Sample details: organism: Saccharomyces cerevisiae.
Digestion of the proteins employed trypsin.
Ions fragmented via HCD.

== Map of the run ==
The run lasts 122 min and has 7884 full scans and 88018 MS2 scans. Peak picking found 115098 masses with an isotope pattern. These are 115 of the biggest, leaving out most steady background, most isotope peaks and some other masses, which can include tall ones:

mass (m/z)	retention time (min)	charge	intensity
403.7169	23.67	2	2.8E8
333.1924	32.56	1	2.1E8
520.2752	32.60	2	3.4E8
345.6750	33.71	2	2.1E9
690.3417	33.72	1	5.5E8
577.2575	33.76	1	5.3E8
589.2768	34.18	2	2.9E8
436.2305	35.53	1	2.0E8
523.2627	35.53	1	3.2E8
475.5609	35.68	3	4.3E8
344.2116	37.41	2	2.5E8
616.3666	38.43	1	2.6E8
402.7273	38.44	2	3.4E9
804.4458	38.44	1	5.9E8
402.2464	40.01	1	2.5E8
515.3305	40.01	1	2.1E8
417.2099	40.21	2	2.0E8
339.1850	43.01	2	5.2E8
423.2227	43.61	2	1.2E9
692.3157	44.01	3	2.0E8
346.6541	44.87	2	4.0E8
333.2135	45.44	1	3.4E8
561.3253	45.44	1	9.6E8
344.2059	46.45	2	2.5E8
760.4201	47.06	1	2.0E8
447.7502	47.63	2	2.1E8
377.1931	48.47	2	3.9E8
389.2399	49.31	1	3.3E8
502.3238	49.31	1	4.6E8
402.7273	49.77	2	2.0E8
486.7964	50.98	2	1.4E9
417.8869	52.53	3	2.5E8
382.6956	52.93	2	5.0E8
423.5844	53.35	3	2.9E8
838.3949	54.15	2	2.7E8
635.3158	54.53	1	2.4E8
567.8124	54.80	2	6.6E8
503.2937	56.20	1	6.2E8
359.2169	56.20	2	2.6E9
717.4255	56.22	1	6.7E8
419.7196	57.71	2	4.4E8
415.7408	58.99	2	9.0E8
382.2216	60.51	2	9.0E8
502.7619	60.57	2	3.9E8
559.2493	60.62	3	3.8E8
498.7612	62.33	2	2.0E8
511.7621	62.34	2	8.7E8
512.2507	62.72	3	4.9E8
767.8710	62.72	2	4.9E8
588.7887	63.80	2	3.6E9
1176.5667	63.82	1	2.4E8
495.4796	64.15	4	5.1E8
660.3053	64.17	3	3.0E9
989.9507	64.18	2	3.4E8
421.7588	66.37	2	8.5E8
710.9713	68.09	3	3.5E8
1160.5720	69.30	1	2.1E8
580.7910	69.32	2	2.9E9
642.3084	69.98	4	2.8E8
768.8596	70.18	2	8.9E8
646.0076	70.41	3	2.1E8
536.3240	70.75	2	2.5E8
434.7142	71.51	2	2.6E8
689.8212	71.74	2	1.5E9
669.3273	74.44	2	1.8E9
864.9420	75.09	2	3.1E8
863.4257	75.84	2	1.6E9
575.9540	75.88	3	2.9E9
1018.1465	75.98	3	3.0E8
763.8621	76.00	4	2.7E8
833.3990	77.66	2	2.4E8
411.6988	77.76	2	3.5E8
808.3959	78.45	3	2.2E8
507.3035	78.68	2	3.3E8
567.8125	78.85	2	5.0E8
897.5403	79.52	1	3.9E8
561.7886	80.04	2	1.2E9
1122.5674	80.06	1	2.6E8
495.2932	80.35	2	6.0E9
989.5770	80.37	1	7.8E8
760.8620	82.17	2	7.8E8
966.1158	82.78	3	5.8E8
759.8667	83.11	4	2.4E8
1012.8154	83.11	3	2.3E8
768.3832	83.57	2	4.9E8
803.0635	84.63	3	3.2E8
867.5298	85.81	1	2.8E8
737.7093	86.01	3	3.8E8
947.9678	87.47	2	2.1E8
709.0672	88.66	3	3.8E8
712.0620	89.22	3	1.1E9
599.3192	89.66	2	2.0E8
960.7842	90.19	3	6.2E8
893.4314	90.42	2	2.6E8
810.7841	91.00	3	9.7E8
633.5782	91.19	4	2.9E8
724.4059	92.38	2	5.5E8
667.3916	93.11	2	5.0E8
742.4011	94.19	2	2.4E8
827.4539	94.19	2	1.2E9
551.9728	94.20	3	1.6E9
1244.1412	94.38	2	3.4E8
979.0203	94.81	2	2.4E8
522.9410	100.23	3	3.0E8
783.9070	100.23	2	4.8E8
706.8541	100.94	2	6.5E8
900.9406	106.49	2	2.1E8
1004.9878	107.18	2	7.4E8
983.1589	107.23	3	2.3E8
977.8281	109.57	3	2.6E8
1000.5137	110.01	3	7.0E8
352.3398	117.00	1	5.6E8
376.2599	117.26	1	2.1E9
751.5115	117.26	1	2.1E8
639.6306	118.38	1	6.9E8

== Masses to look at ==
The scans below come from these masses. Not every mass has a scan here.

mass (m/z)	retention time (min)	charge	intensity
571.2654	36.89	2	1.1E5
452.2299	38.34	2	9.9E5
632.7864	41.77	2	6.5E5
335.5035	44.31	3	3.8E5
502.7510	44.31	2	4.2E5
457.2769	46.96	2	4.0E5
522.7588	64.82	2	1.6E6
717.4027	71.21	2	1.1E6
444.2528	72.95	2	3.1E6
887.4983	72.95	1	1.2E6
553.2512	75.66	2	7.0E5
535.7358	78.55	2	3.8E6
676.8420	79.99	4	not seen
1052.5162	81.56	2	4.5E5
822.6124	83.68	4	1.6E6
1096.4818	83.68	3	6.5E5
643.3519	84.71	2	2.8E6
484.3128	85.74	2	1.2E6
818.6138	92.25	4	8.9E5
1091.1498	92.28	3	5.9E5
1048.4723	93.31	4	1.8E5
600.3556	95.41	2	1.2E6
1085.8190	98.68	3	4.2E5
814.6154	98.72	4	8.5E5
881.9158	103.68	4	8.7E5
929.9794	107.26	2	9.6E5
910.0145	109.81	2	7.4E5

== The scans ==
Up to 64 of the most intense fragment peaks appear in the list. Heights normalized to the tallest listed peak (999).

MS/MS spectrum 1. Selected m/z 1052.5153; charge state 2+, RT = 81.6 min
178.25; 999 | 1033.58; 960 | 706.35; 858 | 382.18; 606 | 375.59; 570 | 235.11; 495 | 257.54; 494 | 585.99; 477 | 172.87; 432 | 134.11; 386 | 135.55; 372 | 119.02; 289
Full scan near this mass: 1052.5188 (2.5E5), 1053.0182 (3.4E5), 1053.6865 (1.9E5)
Likeliest peptide: SFFLSSDVAHAVHPNYANK
Conf.: about even
Other possibilities: n/a
Assigned peaks:
b2	235.11
b3	382.18
y6	706.35

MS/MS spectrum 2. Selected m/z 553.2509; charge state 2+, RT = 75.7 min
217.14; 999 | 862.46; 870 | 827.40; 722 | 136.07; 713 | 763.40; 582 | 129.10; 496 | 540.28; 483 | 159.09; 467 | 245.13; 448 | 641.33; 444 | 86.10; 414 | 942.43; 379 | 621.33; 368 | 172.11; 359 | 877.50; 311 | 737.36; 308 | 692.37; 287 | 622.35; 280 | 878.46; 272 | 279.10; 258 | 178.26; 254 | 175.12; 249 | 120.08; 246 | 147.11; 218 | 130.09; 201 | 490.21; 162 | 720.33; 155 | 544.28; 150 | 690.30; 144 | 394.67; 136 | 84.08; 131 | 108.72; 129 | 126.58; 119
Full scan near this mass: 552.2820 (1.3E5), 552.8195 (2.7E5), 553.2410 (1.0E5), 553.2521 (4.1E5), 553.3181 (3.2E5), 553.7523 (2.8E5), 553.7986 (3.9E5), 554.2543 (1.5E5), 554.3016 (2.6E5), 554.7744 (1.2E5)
Likeliest peptide: YDWTYTTR
Conf.: almost certain
Other possibilities: n/a
Assigned peaks:
immonium Y	136.07
immonium W	159.09
y1	175.12
b2	279.10
y4	540.28
y5	641.33
y6	827.40
y7	942.43

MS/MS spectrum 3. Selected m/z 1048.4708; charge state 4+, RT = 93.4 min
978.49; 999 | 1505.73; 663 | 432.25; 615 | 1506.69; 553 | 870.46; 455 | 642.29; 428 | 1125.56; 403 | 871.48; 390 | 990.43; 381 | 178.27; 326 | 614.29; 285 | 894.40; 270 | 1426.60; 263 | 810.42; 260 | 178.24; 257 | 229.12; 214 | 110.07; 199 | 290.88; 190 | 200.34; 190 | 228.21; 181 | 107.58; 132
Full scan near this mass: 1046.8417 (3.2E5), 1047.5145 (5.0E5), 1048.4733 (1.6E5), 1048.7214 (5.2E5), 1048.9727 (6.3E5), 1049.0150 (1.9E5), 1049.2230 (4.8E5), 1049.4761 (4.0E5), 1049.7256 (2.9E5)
Likeliest peptide: FEDIHPYSVSYSWDKQVEDEDHMEVFPAGSSFPSTK
Conf.: about even
Other possibilities: n/a
Assigned peaks:
immonium H	110.07
y4	432.25
a5	614.29
b5	642.29
y10	978.49
y11	1125.56

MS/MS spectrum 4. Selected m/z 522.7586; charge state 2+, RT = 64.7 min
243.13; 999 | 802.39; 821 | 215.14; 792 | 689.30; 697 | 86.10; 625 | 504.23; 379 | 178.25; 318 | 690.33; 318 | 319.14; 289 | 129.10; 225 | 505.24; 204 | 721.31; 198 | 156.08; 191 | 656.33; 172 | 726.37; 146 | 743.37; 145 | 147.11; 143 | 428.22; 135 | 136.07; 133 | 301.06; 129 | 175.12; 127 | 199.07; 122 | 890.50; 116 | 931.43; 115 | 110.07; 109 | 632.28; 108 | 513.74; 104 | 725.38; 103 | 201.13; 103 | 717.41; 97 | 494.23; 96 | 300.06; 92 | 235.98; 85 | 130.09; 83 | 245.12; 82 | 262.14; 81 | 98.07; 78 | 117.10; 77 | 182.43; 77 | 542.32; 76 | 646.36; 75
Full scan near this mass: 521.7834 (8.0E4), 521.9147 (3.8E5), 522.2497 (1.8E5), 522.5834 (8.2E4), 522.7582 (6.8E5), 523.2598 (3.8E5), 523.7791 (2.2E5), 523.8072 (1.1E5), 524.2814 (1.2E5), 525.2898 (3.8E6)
Likeliest peptide: LELGQGQYH
Conf.: almost certain
Other possibilities: n/a
Assigned peaks:
immonium L/I	86.10
immonium H	110.07
immonium Y	136.07
y1	156.08
a2	215.14
b2	243.13
y2	319.14
y4	504.23
precursor-H2O^2	513.74
y5	632.28
y6	689.30
b7	726.37
y7	802.39
y8	931.43

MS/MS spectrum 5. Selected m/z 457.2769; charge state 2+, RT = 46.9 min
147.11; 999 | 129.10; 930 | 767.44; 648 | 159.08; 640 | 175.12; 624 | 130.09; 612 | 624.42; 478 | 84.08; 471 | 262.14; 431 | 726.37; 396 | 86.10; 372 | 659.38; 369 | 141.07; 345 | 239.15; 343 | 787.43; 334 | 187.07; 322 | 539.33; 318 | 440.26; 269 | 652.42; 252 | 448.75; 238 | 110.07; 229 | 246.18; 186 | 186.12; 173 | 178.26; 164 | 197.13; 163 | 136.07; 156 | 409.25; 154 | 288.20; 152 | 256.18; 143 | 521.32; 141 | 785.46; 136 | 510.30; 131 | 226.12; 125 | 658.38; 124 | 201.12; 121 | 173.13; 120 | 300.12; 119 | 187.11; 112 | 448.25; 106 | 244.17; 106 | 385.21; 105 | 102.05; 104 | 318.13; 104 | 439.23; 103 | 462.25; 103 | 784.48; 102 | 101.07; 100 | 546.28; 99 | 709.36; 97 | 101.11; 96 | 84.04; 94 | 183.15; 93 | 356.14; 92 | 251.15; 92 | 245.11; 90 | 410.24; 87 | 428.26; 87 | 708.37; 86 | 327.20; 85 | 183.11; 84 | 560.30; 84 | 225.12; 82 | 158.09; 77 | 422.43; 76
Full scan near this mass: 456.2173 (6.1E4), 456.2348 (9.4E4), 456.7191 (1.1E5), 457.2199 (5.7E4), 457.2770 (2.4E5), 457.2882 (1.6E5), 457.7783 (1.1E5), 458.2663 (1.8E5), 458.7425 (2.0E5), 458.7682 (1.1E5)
Likeliest peptide: VRPVSIDK
Conf.: highly likely
Other possibilities: n/a
Assigned peaks:
immonium K-NH3	84.08
immonium L/I	86.10
immonium K	101.11
y1-H2O	129.10
y1-NH3	130.09
y1	147.11
b2-NH3	239.15
y2-NH3	245.11
b2	256.18
y2	262.14
int. RPVS	440.26
y4	462.25
b5-H2O	521.32
b5	539.33
a6	624.42
b6	652.42
y6	658.38
b7	767.44

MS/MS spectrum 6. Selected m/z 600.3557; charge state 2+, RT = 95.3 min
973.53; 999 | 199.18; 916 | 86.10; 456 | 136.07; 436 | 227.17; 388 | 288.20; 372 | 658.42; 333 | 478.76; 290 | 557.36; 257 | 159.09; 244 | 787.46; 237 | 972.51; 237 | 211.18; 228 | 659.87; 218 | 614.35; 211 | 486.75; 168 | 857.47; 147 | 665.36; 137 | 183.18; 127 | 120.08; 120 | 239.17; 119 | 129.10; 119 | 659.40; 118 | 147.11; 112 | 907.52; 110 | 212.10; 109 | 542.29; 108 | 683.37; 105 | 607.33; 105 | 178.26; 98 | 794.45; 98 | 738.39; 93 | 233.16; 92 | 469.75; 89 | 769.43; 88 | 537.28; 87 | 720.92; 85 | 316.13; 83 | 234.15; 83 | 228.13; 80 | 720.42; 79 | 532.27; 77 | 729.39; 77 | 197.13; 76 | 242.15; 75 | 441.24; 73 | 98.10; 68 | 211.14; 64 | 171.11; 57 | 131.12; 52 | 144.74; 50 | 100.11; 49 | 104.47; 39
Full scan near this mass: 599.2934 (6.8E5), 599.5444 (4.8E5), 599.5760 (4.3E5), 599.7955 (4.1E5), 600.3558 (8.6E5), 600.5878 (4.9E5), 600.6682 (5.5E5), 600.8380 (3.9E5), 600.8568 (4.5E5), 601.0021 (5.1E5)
Likeliest peptide: IIWETPLISK
Conf.: almost certain
Other possibilities: n/a
Assigned peaks:
immonium L/I	86.10
y1-H2O	129.10
y1	147.11
immonium W	159.09
a2	199.18
b2	227.17
y2	234.15
int. WE	316.13
y8-NH3^2	478.76
b4	542.29
y5	557.36
y6	658.42
y7	787.46
y8	973.53

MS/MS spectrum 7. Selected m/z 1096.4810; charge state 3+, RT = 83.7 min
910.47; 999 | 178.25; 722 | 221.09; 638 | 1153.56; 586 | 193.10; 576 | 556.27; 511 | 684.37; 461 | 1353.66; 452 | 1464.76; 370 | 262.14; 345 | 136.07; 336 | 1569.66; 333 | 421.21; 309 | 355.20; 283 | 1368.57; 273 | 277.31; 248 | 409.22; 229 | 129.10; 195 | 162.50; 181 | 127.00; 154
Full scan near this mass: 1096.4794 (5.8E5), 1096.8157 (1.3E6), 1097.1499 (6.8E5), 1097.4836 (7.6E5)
Likeliest peptide: GYVTDM(+15.99)QHYQEM(+15.99)YQQSINEPEKFFDK
Conf.: highly likely
Other possibilities: n/a
Assigned peaks:
y1-H2O	129.10
immonium Y	136.07
a2	193.10
b2	221.09
y2	262.14
b4	421.21
y4	556.27
y5	684.37
y7	910.47
y9	1153.56
y11	1353.66
b11	1368.57

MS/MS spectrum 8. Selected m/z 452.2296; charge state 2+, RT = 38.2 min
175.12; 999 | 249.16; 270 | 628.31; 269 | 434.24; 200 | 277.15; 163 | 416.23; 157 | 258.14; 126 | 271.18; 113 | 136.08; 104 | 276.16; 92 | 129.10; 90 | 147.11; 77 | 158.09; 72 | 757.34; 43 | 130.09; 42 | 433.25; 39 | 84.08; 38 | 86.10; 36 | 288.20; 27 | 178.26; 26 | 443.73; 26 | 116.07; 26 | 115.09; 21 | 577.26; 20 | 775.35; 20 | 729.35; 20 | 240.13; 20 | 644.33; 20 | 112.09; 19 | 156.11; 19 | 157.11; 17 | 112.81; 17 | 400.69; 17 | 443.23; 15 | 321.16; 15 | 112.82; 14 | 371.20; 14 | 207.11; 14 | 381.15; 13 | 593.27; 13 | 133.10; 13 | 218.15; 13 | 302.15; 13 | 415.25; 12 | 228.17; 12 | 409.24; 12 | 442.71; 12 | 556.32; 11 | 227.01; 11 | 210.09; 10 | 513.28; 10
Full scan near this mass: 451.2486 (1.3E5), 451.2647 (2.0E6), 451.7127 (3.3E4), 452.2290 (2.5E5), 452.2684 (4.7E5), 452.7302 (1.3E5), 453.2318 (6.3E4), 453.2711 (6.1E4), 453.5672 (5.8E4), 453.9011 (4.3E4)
Likeliest peptide: KEDPSATR
Conf.: about even
Other possibilities: n/a
Assigned peaks:
immonium K-NH3	84.08
immonium R-NH3	112.09
y1-H2O	157.11
y1-NH3	158.09
y1	175.12
b2-H2O	240.13
b2	258.14
y4-H2O	416.23
y4	434.24
precursor-H2O^2	443.23
y5-H2O	513.28
b6	628.31
b7	729.35
y7-H2O	757.34
y7	775.35

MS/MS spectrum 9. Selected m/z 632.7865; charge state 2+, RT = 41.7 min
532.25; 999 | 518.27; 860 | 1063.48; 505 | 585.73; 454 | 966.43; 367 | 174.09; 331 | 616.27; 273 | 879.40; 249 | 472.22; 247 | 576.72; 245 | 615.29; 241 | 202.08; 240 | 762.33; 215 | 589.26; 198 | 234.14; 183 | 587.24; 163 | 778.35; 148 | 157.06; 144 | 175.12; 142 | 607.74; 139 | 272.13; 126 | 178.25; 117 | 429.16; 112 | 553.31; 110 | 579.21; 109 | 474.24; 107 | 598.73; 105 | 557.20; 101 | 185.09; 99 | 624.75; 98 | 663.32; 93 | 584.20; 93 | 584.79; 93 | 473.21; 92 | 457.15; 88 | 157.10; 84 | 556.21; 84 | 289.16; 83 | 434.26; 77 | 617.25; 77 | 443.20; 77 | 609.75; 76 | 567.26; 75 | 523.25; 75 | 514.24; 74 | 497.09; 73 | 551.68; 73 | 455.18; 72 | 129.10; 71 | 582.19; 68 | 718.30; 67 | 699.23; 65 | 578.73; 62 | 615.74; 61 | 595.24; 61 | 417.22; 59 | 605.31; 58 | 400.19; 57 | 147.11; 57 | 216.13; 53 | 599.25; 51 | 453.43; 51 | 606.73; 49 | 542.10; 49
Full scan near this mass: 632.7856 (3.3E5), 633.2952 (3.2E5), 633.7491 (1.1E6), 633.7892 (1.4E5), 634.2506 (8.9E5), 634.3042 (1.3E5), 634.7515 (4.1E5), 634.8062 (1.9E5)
Likeliest peptide: NSPSTDNDSISK
Conf.: almost certain
Other possibilities: n/a
Assigned peaks:
y1-H2O	129.10
y1	147.11
a2	174.09
b2	202.08
y2-H2O	216.13
y2	234.14
y4	434.26
y10^2	532.25
y6	663.32
y7	778.35
y8	879.40
y9	966.43
y10	1063.48

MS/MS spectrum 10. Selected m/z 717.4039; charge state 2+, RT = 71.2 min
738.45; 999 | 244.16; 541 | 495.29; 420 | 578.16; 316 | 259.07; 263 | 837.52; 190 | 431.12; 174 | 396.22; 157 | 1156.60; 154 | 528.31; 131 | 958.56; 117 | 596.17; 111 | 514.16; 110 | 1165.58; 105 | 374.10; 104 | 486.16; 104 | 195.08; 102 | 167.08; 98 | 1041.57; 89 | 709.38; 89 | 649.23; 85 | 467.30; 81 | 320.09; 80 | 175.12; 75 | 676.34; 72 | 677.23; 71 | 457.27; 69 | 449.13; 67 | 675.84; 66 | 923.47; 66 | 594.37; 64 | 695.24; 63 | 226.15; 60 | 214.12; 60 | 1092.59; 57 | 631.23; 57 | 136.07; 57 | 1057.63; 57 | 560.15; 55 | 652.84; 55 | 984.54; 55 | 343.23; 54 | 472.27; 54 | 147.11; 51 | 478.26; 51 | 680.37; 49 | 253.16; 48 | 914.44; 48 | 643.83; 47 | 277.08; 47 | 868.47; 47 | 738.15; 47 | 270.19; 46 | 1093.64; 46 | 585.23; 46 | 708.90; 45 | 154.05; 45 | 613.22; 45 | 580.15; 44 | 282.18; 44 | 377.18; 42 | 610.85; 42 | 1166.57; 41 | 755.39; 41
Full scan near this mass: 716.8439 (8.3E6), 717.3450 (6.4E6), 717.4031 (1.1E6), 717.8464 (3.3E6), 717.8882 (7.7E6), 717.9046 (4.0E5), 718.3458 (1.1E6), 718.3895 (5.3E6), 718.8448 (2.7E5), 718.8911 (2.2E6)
Likeliest peptide: GGVYVGTLSKPEVK
Conf.: about even
Other possibilities: n/a
Assigned peaks:
immonium Y	136.07
y1	147.11
b3	214.12
b4	377.18
y4	472.27
y11^2	610.85
y13-NH3^2	680.37
precursor-NH3^2	708.90
y9	958.56
b11-H2O	1041.57
y10	1057.63

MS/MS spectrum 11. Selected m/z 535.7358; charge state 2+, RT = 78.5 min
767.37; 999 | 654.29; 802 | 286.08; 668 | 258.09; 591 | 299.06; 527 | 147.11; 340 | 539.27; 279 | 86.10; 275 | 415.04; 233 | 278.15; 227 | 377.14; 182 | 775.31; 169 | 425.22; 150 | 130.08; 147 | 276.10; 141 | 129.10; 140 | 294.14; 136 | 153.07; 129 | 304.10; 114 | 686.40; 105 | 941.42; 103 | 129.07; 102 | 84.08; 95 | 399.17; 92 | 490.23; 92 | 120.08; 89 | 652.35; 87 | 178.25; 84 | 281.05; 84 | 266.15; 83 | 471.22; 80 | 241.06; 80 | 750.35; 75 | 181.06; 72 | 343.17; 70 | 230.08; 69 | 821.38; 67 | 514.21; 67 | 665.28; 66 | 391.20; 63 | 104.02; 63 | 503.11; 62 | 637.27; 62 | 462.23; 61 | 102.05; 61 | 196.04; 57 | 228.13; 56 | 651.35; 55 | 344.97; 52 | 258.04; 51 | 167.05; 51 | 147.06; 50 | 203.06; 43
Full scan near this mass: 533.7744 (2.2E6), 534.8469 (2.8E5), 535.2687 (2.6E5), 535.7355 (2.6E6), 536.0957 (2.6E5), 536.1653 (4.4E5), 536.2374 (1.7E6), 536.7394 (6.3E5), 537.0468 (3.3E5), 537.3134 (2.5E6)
Likeliest peptide: EC[+71.0371]LDNFMK
Conf.: highly likely
Other possibilities: n/a
Assigned peaks:
immonium K-NH3	84.08
immonium L/I	86.10
a1	102.05
immonium F	120.08
y1-H2O	129.10
y1-NH3	130.08
y1	147.11
int. DN	230.08
a2	276.10
y2	278.15
b2-H2O	286.08
b2	304.10
int. DNF	377.14
b3-H2O	399.17
y3	425.22
y4	539.27
y5-NH3	637.27
y5	654.29
y6-NH3	750.35
y6	767.37
b6-H2O	775.31
y7	941.42

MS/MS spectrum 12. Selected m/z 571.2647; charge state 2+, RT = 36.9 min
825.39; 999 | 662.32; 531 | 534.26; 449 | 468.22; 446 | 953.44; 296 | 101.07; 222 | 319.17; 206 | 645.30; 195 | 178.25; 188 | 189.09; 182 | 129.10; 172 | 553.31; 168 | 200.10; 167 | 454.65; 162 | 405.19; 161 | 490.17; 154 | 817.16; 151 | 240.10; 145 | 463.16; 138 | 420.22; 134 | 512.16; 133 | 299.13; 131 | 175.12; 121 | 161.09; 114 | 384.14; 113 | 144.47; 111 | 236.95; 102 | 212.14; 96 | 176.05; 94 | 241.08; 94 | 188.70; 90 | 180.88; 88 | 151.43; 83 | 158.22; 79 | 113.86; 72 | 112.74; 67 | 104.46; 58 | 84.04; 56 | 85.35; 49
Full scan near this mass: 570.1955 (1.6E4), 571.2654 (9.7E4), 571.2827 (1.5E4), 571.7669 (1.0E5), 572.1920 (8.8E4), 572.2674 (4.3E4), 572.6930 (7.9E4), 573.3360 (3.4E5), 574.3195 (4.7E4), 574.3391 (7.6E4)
Likeliest peptide: TSQYQNTSGR
Conf.: almost certain
Other possibilities: n/a
Assigned peaks:
immonium Q-NH3	84.04
immonium Q	101.07
a2	161.09
y1	175.12
b2	189.09
b3-H2O	299.13
y3	319.17
y4	420.22
y8-H2O^2	468.22
y5	534.26
y6	662.32
y7	825.39
y8	953.44

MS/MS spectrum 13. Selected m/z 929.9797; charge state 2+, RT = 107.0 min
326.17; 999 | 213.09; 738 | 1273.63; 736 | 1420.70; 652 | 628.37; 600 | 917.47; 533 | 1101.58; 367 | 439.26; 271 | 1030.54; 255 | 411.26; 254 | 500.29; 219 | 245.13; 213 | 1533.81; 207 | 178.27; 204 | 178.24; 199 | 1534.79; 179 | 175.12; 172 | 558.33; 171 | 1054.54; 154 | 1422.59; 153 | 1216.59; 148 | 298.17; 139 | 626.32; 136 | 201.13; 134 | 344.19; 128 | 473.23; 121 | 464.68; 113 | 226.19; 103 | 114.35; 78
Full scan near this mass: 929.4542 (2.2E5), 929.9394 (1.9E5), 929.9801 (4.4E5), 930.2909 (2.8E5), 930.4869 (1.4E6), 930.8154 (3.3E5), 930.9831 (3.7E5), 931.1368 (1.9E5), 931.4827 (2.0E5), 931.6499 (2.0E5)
Likeliest peptide: PDILFGDAISSDKPIDR
Conf.: almost certain
Other possibilities: n/a
Assigned peaks:
y1	175.12
b2	213.09
a3	298.17
b3	326.17
b4	439.26
y4	500.29
y5	628.37
y8	917.47
y9	1030.54
y10	1101.58
y12	1273.63
y13	1420.70
y14	1533.81

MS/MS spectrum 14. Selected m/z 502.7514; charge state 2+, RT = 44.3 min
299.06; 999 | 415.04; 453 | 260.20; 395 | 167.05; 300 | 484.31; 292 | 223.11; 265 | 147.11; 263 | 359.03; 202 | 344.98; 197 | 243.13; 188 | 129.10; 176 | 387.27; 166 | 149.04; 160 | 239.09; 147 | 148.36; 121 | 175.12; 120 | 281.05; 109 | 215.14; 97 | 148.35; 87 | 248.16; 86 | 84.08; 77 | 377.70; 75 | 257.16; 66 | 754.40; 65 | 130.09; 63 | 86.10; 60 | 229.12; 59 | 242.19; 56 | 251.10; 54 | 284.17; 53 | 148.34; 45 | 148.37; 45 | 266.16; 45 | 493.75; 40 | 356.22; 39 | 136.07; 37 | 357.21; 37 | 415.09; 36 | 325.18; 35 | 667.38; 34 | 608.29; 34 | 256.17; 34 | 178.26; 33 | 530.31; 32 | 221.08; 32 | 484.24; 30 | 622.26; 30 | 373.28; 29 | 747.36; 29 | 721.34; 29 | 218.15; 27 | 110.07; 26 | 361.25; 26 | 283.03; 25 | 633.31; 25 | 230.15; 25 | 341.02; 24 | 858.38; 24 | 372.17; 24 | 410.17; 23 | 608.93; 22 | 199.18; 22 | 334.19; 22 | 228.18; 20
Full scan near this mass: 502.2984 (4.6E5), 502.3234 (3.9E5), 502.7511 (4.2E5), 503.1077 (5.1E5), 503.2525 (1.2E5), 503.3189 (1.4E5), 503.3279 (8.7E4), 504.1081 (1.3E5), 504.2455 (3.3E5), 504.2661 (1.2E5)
Likeliest peptide: SYSHFVHK
Conf.: almost certain
Other possibilities: n/a
Assigned peaks:
immonium K-NH3	84.08
immonium H	110.07
y1-H2O	129.10
y1-NH3	130.09
immonium Y	136.07
y1	147.11
a2	223.11
b2	251.10
y2-H2O	266.16
y2	284.17
y5^2	334.19
y6^2	377.70
precursor-H2O^2	493.75
y4	530.31
b5	622.26
y5	667.38
b6	721.34
y6	754.40
b7	858.38

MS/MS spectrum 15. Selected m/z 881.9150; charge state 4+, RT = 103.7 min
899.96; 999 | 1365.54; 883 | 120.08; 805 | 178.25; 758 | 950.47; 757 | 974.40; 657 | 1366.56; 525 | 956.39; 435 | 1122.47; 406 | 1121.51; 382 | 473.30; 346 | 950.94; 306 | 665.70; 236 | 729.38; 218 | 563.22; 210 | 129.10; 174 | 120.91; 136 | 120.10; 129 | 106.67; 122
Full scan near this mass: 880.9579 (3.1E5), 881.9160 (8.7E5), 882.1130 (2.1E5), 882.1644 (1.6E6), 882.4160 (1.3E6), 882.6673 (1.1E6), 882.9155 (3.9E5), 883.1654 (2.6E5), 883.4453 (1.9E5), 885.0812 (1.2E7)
Likeliest peptide: DRLEEDESFEDFLTPQTEFHTDAIADLNVK
Conf.: about even
Other possibilities: n/a
Assigned peaks:
immonium F	120.08
y1-H2O	129.10
y4	473.30
y16^2	899.96
y17^2	950.47
b8-H2O	956.39
b8	974.40
b11	1365.54

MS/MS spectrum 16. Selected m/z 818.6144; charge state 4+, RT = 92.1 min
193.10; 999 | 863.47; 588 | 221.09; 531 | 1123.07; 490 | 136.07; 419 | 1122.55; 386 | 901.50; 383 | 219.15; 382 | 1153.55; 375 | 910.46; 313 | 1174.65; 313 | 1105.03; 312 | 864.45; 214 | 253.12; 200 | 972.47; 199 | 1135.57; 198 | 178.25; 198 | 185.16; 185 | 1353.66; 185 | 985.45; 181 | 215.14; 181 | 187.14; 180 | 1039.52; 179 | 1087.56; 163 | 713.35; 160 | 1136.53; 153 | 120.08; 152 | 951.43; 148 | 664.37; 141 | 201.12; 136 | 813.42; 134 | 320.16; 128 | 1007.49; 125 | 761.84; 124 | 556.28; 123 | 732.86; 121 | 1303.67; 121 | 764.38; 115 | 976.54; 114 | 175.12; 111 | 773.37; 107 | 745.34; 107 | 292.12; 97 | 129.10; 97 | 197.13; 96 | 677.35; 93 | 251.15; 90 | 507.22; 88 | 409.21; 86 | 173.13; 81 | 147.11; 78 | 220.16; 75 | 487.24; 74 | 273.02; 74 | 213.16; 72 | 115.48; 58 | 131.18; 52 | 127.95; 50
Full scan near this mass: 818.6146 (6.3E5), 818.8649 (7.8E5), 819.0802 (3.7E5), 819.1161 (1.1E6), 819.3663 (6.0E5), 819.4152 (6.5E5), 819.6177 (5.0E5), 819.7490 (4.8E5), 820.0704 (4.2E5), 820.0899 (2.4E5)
Likeliest peptide: GYVTDM(+15.99)QHYQEMYQQSINEPEKFFDK
Conf.: about even
Other possibilities: GYVTDMQHYQEM(+15.99)YQQSINEPEKFFDK [about even]
Assigned peaks, taking the likeliest candidate:
immonium F	120.08
y1-H2O	129.10
immonium Y	136.07
y1	147.11
a2	193.10
b2	221.09
b3	320.16
y3	409.21
int. YQQS	507.22
y4	556.28
y11^2	677.35
y12-NH3^2	732.86
y6	813.42
y7	910.46
y8	1039.52
y9-NH3	1136.53
y9	1153.55
y11	1353.66

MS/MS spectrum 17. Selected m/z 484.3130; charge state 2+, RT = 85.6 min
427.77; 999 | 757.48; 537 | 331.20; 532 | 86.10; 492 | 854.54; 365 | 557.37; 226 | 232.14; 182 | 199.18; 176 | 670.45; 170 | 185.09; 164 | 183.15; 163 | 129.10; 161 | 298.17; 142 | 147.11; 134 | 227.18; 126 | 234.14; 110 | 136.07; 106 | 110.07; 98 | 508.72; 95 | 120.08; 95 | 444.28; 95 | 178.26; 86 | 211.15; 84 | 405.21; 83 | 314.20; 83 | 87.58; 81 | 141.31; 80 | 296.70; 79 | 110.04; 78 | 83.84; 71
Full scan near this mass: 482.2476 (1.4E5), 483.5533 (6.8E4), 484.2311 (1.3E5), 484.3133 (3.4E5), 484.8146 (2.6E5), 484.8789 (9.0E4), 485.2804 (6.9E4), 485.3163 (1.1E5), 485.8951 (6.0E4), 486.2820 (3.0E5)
Likeliest peptide: IPSILLPSK
Conf.: more likely than not
Other possibilities: IPSLLLPSK [less likely]
Assigned peaks, taking the likeliest candidate:
immonium L/I	86.10
y1-H2O	129.10
y1	147.11
a2	183.15
int. PS	185.09
int. IL-CO	199.18
b2	211.15
int. IL	227.18
y2	234.14
b3	298.17
y3	331.20
y8^2	427.77
y4	444.28
y5	557.37
y6	670.45
y7	757.48
y8	854.54

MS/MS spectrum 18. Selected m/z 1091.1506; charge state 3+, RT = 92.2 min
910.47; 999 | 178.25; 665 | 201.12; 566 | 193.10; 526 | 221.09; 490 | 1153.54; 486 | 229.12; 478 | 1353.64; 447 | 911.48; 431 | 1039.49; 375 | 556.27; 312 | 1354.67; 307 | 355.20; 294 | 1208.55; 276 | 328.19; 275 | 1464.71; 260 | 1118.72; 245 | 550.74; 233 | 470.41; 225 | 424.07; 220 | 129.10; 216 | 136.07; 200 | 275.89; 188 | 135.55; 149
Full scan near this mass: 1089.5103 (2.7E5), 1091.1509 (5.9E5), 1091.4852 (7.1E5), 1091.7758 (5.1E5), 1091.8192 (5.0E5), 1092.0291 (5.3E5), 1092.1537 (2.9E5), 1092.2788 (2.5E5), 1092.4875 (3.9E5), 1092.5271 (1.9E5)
Likeliest peptide: GYVTDM(+15.99)QHYQEMYQQSINEPEKFFDK
Conf.: less likely
Other possibilities: GYVTDMQHYQEM(+15.99)YQQSINEPEKFFDK [less likely]
Assigned peaks, taking the likeliest candidate:
y1-H2O	129.10
immonium Y	136.07
a2	193.10
int. VT	201.12
b2	221.09
int. PEK	355.20
y4	556.27
y7	910.47
y8	1039.49
y9	1153.54
y11	1353.64
y12-NH3	1464.71

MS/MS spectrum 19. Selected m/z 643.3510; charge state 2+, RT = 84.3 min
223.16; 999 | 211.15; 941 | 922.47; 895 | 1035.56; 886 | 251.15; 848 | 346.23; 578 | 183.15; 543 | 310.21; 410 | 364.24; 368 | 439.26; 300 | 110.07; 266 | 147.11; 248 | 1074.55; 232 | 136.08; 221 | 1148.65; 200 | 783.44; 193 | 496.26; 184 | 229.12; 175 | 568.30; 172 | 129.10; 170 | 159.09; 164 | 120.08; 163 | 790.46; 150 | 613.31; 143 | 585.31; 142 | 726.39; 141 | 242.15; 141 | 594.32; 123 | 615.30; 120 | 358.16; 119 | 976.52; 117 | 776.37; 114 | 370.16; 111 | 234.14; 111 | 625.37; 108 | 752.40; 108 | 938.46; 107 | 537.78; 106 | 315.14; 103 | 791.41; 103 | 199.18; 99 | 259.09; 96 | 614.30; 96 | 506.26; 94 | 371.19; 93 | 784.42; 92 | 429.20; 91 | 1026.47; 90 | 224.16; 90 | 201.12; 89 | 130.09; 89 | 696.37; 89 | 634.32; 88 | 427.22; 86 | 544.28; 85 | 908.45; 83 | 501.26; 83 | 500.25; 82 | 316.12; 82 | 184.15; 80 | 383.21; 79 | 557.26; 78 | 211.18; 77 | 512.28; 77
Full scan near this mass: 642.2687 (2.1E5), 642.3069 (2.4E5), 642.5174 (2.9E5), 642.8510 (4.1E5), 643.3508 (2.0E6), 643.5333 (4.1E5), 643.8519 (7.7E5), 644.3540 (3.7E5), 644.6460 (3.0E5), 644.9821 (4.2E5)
Likeliest peptide: HIIPESLWYK
Conf.: almost certain
Other possibilities: n/a
Assigned peaks:
immonium H	110.07
y1-H2O	129.10
y1-NH3	130.09
immonium Y	136.08
y1	147.11
immonium W	159.09
int. IP-CO	183.15
int. SL	201.12
int. IP	211.15
a2	223.16
b2	251.15
b3-H2O	346.23
b3	364.24
int. IPES	427.22
y3	496.26
y5	696.37
int. PESLWY	776.37
b7	790.46
y7	922.47
b8	976.52
y8	1035.56
y9	1148.65

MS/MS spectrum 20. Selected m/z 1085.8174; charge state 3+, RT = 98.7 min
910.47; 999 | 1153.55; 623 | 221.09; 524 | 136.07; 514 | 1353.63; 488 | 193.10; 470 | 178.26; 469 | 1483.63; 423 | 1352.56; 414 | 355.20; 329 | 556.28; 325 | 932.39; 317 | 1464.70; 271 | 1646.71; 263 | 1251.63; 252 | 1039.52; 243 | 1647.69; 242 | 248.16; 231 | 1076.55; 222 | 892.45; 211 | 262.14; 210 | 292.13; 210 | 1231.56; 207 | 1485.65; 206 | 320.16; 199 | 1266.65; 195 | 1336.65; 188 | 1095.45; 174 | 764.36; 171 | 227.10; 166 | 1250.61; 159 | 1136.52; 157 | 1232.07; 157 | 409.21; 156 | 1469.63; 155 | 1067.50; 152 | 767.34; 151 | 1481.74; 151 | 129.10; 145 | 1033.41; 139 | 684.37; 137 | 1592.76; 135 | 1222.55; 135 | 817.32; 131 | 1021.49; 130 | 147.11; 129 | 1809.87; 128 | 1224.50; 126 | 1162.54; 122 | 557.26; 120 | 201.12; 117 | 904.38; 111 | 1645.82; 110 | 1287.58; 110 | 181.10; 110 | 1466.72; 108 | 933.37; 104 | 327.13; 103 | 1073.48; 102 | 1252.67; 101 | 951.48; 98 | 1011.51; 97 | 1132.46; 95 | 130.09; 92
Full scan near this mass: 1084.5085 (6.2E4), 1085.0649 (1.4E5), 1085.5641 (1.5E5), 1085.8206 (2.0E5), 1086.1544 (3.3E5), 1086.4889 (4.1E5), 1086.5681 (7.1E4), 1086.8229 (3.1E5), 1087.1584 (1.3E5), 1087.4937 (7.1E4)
Compared with scan 7, the neutral mass is about 31.99 Da lighter. Shared peaks include scan 7's b2, y2, y4, y5, y7 and y9.
Likeliest peptide: GYVTDMQHYQEMYQQSINEPEKFFDK
Conf.: almost certain
Other possibilities: n/a
Assigned peaks:
y1-H2O	129.10
y1-NH3	130.09
immonium Y	136.07
y1	147.11
a2	193.10
int. VT	201.12
b2	221.09
int. EP	227.10
y2	262.14
int. YQ	292.13
b3	320.16
int. PEK	355.20
y3	409.21
y4	556.28
y5	684.37
int. PEKFFD	764.36
y7-H2O	892.45
y7	910.47
b8	932.39
y8-H2O	1021.49
y8	1039.52
b9	1095.45
y9-NH3	1136.52
y9	1153.55
y18^2	1162.54
y19-NH3^2	1222.55
y10	1266.65
y11-NH3	1336.65
b11	1352.56
y12-NH3	1464.70
y12	1481.74
b12	1483.63
y13-NH3	1592.76

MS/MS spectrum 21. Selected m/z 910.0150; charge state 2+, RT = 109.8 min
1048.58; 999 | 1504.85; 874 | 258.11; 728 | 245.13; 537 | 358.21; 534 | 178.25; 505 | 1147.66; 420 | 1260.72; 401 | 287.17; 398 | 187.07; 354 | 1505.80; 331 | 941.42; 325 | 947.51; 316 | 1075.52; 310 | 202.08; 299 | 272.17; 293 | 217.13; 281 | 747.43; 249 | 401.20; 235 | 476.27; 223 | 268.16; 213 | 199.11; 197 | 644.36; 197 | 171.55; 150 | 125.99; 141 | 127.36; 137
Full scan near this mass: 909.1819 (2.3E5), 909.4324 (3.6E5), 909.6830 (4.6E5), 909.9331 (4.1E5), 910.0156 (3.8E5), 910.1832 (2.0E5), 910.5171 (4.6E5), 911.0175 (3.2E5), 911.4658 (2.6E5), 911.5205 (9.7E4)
Likeliest peptide: SGGLPFLVTTVLSAEVTK
Conf.: highly likely
Other possibilities: n/a
Assigned peaks:
b3	202.08
int. GLP	268.16
int. LPF	358.21
int. LSAE	401.20
y4	476.27
y7	747.43
y10	1048.58
y11	1147.66
y12	1260.72
y14	1504.85

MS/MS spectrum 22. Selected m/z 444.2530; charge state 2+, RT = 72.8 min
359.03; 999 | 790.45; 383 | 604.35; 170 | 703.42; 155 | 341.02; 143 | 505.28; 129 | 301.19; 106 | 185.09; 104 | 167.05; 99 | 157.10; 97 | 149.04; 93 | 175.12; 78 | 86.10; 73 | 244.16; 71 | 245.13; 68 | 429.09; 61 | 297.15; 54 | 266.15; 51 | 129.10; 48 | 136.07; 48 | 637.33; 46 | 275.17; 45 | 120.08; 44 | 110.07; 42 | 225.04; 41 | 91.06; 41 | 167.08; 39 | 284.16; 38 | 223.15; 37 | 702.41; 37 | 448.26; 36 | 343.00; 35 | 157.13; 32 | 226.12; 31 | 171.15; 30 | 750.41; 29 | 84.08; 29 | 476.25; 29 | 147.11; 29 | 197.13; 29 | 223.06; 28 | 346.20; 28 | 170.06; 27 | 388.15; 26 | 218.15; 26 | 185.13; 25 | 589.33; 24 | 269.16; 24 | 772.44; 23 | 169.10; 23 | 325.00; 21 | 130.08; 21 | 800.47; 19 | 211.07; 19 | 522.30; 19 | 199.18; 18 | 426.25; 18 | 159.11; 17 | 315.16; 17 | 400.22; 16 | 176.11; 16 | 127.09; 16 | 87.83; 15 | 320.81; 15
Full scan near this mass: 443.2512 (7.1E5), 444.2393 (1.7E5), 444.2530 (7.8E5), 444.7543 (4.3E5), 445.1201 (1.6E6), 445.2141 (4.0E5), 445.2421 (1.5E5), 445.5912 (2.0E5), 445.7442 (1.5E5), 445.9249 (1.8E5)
Likeliest peptide: PSVVGFGPK
Conf.: almost certain
Other possibilities: n/a
Assigned peaks:
immonium K-NH3	84.08
immonium F	120.08
y1-H2O	129.10
y1-NH3	130.08
y1	147.11
a2	157.10
b2-H2O	167.08
b2	185.09
y2	244.16
b3-H2O	266.15
b3	284.16
y3	301.19
y4	448.26
y5	505.28
y6	604.35
y7	703.42
y8-H2O	772.44
y8	790.45

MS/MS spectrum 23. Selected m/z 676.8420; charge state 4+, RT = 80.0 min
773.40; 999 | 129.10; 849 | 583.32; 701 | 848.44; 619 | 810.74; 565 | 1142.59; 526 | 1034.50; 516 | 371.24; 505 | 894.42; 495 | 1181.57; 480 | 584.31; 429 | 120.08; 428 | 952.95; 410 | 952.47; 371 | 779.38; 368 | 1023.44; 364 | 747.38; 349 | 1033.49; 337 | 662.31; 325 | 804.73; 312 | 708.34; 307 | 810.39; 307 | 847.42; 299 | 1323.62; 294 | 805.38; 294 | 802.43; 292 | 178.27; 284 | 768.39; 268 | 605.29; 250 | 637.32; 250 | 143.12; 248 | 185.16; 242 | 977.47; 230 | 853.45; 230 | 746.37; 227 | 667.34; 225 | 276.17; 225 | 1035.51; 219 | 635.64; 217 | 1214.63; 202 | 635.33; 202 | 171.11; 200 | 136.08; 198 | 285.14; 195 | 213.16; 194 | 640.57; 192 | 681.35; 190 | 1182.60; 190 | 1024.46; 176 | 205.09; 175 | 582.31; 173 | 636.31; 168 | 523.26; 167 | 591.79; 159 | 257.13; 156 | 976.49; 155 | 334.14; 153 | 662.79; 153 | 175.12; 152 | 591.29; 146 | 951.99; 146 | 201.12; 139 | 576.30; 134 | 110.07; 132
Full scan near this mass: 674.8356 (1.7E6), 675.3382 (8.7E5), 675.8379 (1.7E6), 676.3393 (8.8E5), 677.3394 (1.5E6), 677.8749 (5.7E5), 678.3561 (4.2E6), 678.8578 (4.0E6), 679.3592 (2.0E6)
Likeliest peptide: FKELFHPEQLINGKEDAANNYAR
Conf.: highly likely
Other possibilities: n/a
Assigned peaks:
immonium H	110.07
immonium F	120.08
immonium Y	136.08
y1	175.12
b2	276.17
y4	523.26
b10^2	635.33
y5	637.32
y6	708.34
b13-H2O^2	768.39
y7	779.38
b6	802.43
y21^3	810.39
y8	894.42
y9	1023.44

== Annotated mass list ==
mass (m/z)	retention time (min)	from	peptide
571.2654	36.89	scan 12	TSQYQNTSGR
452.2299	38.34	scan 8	KEDPSATR (only a guess)
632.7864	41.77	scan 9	NSPSTDNDSISK
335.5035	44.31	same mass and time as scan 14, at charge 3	SYSHFVHK
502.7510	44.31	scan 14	SYSHFVHK
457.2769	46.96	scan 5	VRPVSIDK
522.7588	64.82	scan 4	LELGQGQYH
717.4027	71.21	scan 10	GGVYVGTLSKPEVK (uncertain)
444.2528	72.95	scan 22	PSVVGFGPK
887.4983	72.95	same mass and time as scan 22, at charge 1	PSVVGFGPK
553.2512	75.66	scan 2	YDWTYTTR
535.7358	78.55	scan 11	EC[+71.0371]LDNFMK
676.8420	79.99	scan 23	FKELFHPEQLINGKEDAANNYAR
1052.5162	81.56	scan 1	SFFLSSDVAHAVHPNYANK (uncertain)
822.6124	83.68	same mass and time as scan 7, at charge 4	GYVTDM(+15.99)QHYQEM(+15.99)YQQSINEPEKFFDK
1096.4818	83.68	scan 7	GYVTDM(+15.99)QHYQEM(+15.99)YQQSINEPEKFFDK
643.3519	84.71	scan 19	HIIPESLWYK
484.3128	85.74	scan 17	IPSILLPSK (I or L uncertain)
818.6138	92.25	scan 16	GYVTDM(+15.99)QHYQEMYQQSINEPEKFFDK (site uncertain)
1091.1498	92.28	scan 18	GYVTDM(+15.99)QHYQEMYQQSINEPEKFFDK (only a guess)
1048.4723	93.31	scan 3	FEDIHPYSVSYSWDKQVEDEDHMEVFPAGSSFPSTK (uncertain)
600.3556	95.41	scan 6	IIWETPLISK
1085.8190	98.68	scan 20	GYVTDMQHYQEMYQQSINEPEKFFDK
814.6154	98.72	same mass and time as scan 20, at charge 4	GYVTDMQHYQEMYQQSINEPEKFFDK
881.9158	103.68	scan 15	DRLEEDESFEDFLTPQTEFHTDAIADLNVK (uncertain)
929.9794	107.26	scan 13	PDILFGDAISSDKPIDR
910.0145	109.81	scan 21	SGGLPFLVTTVLSAEVTK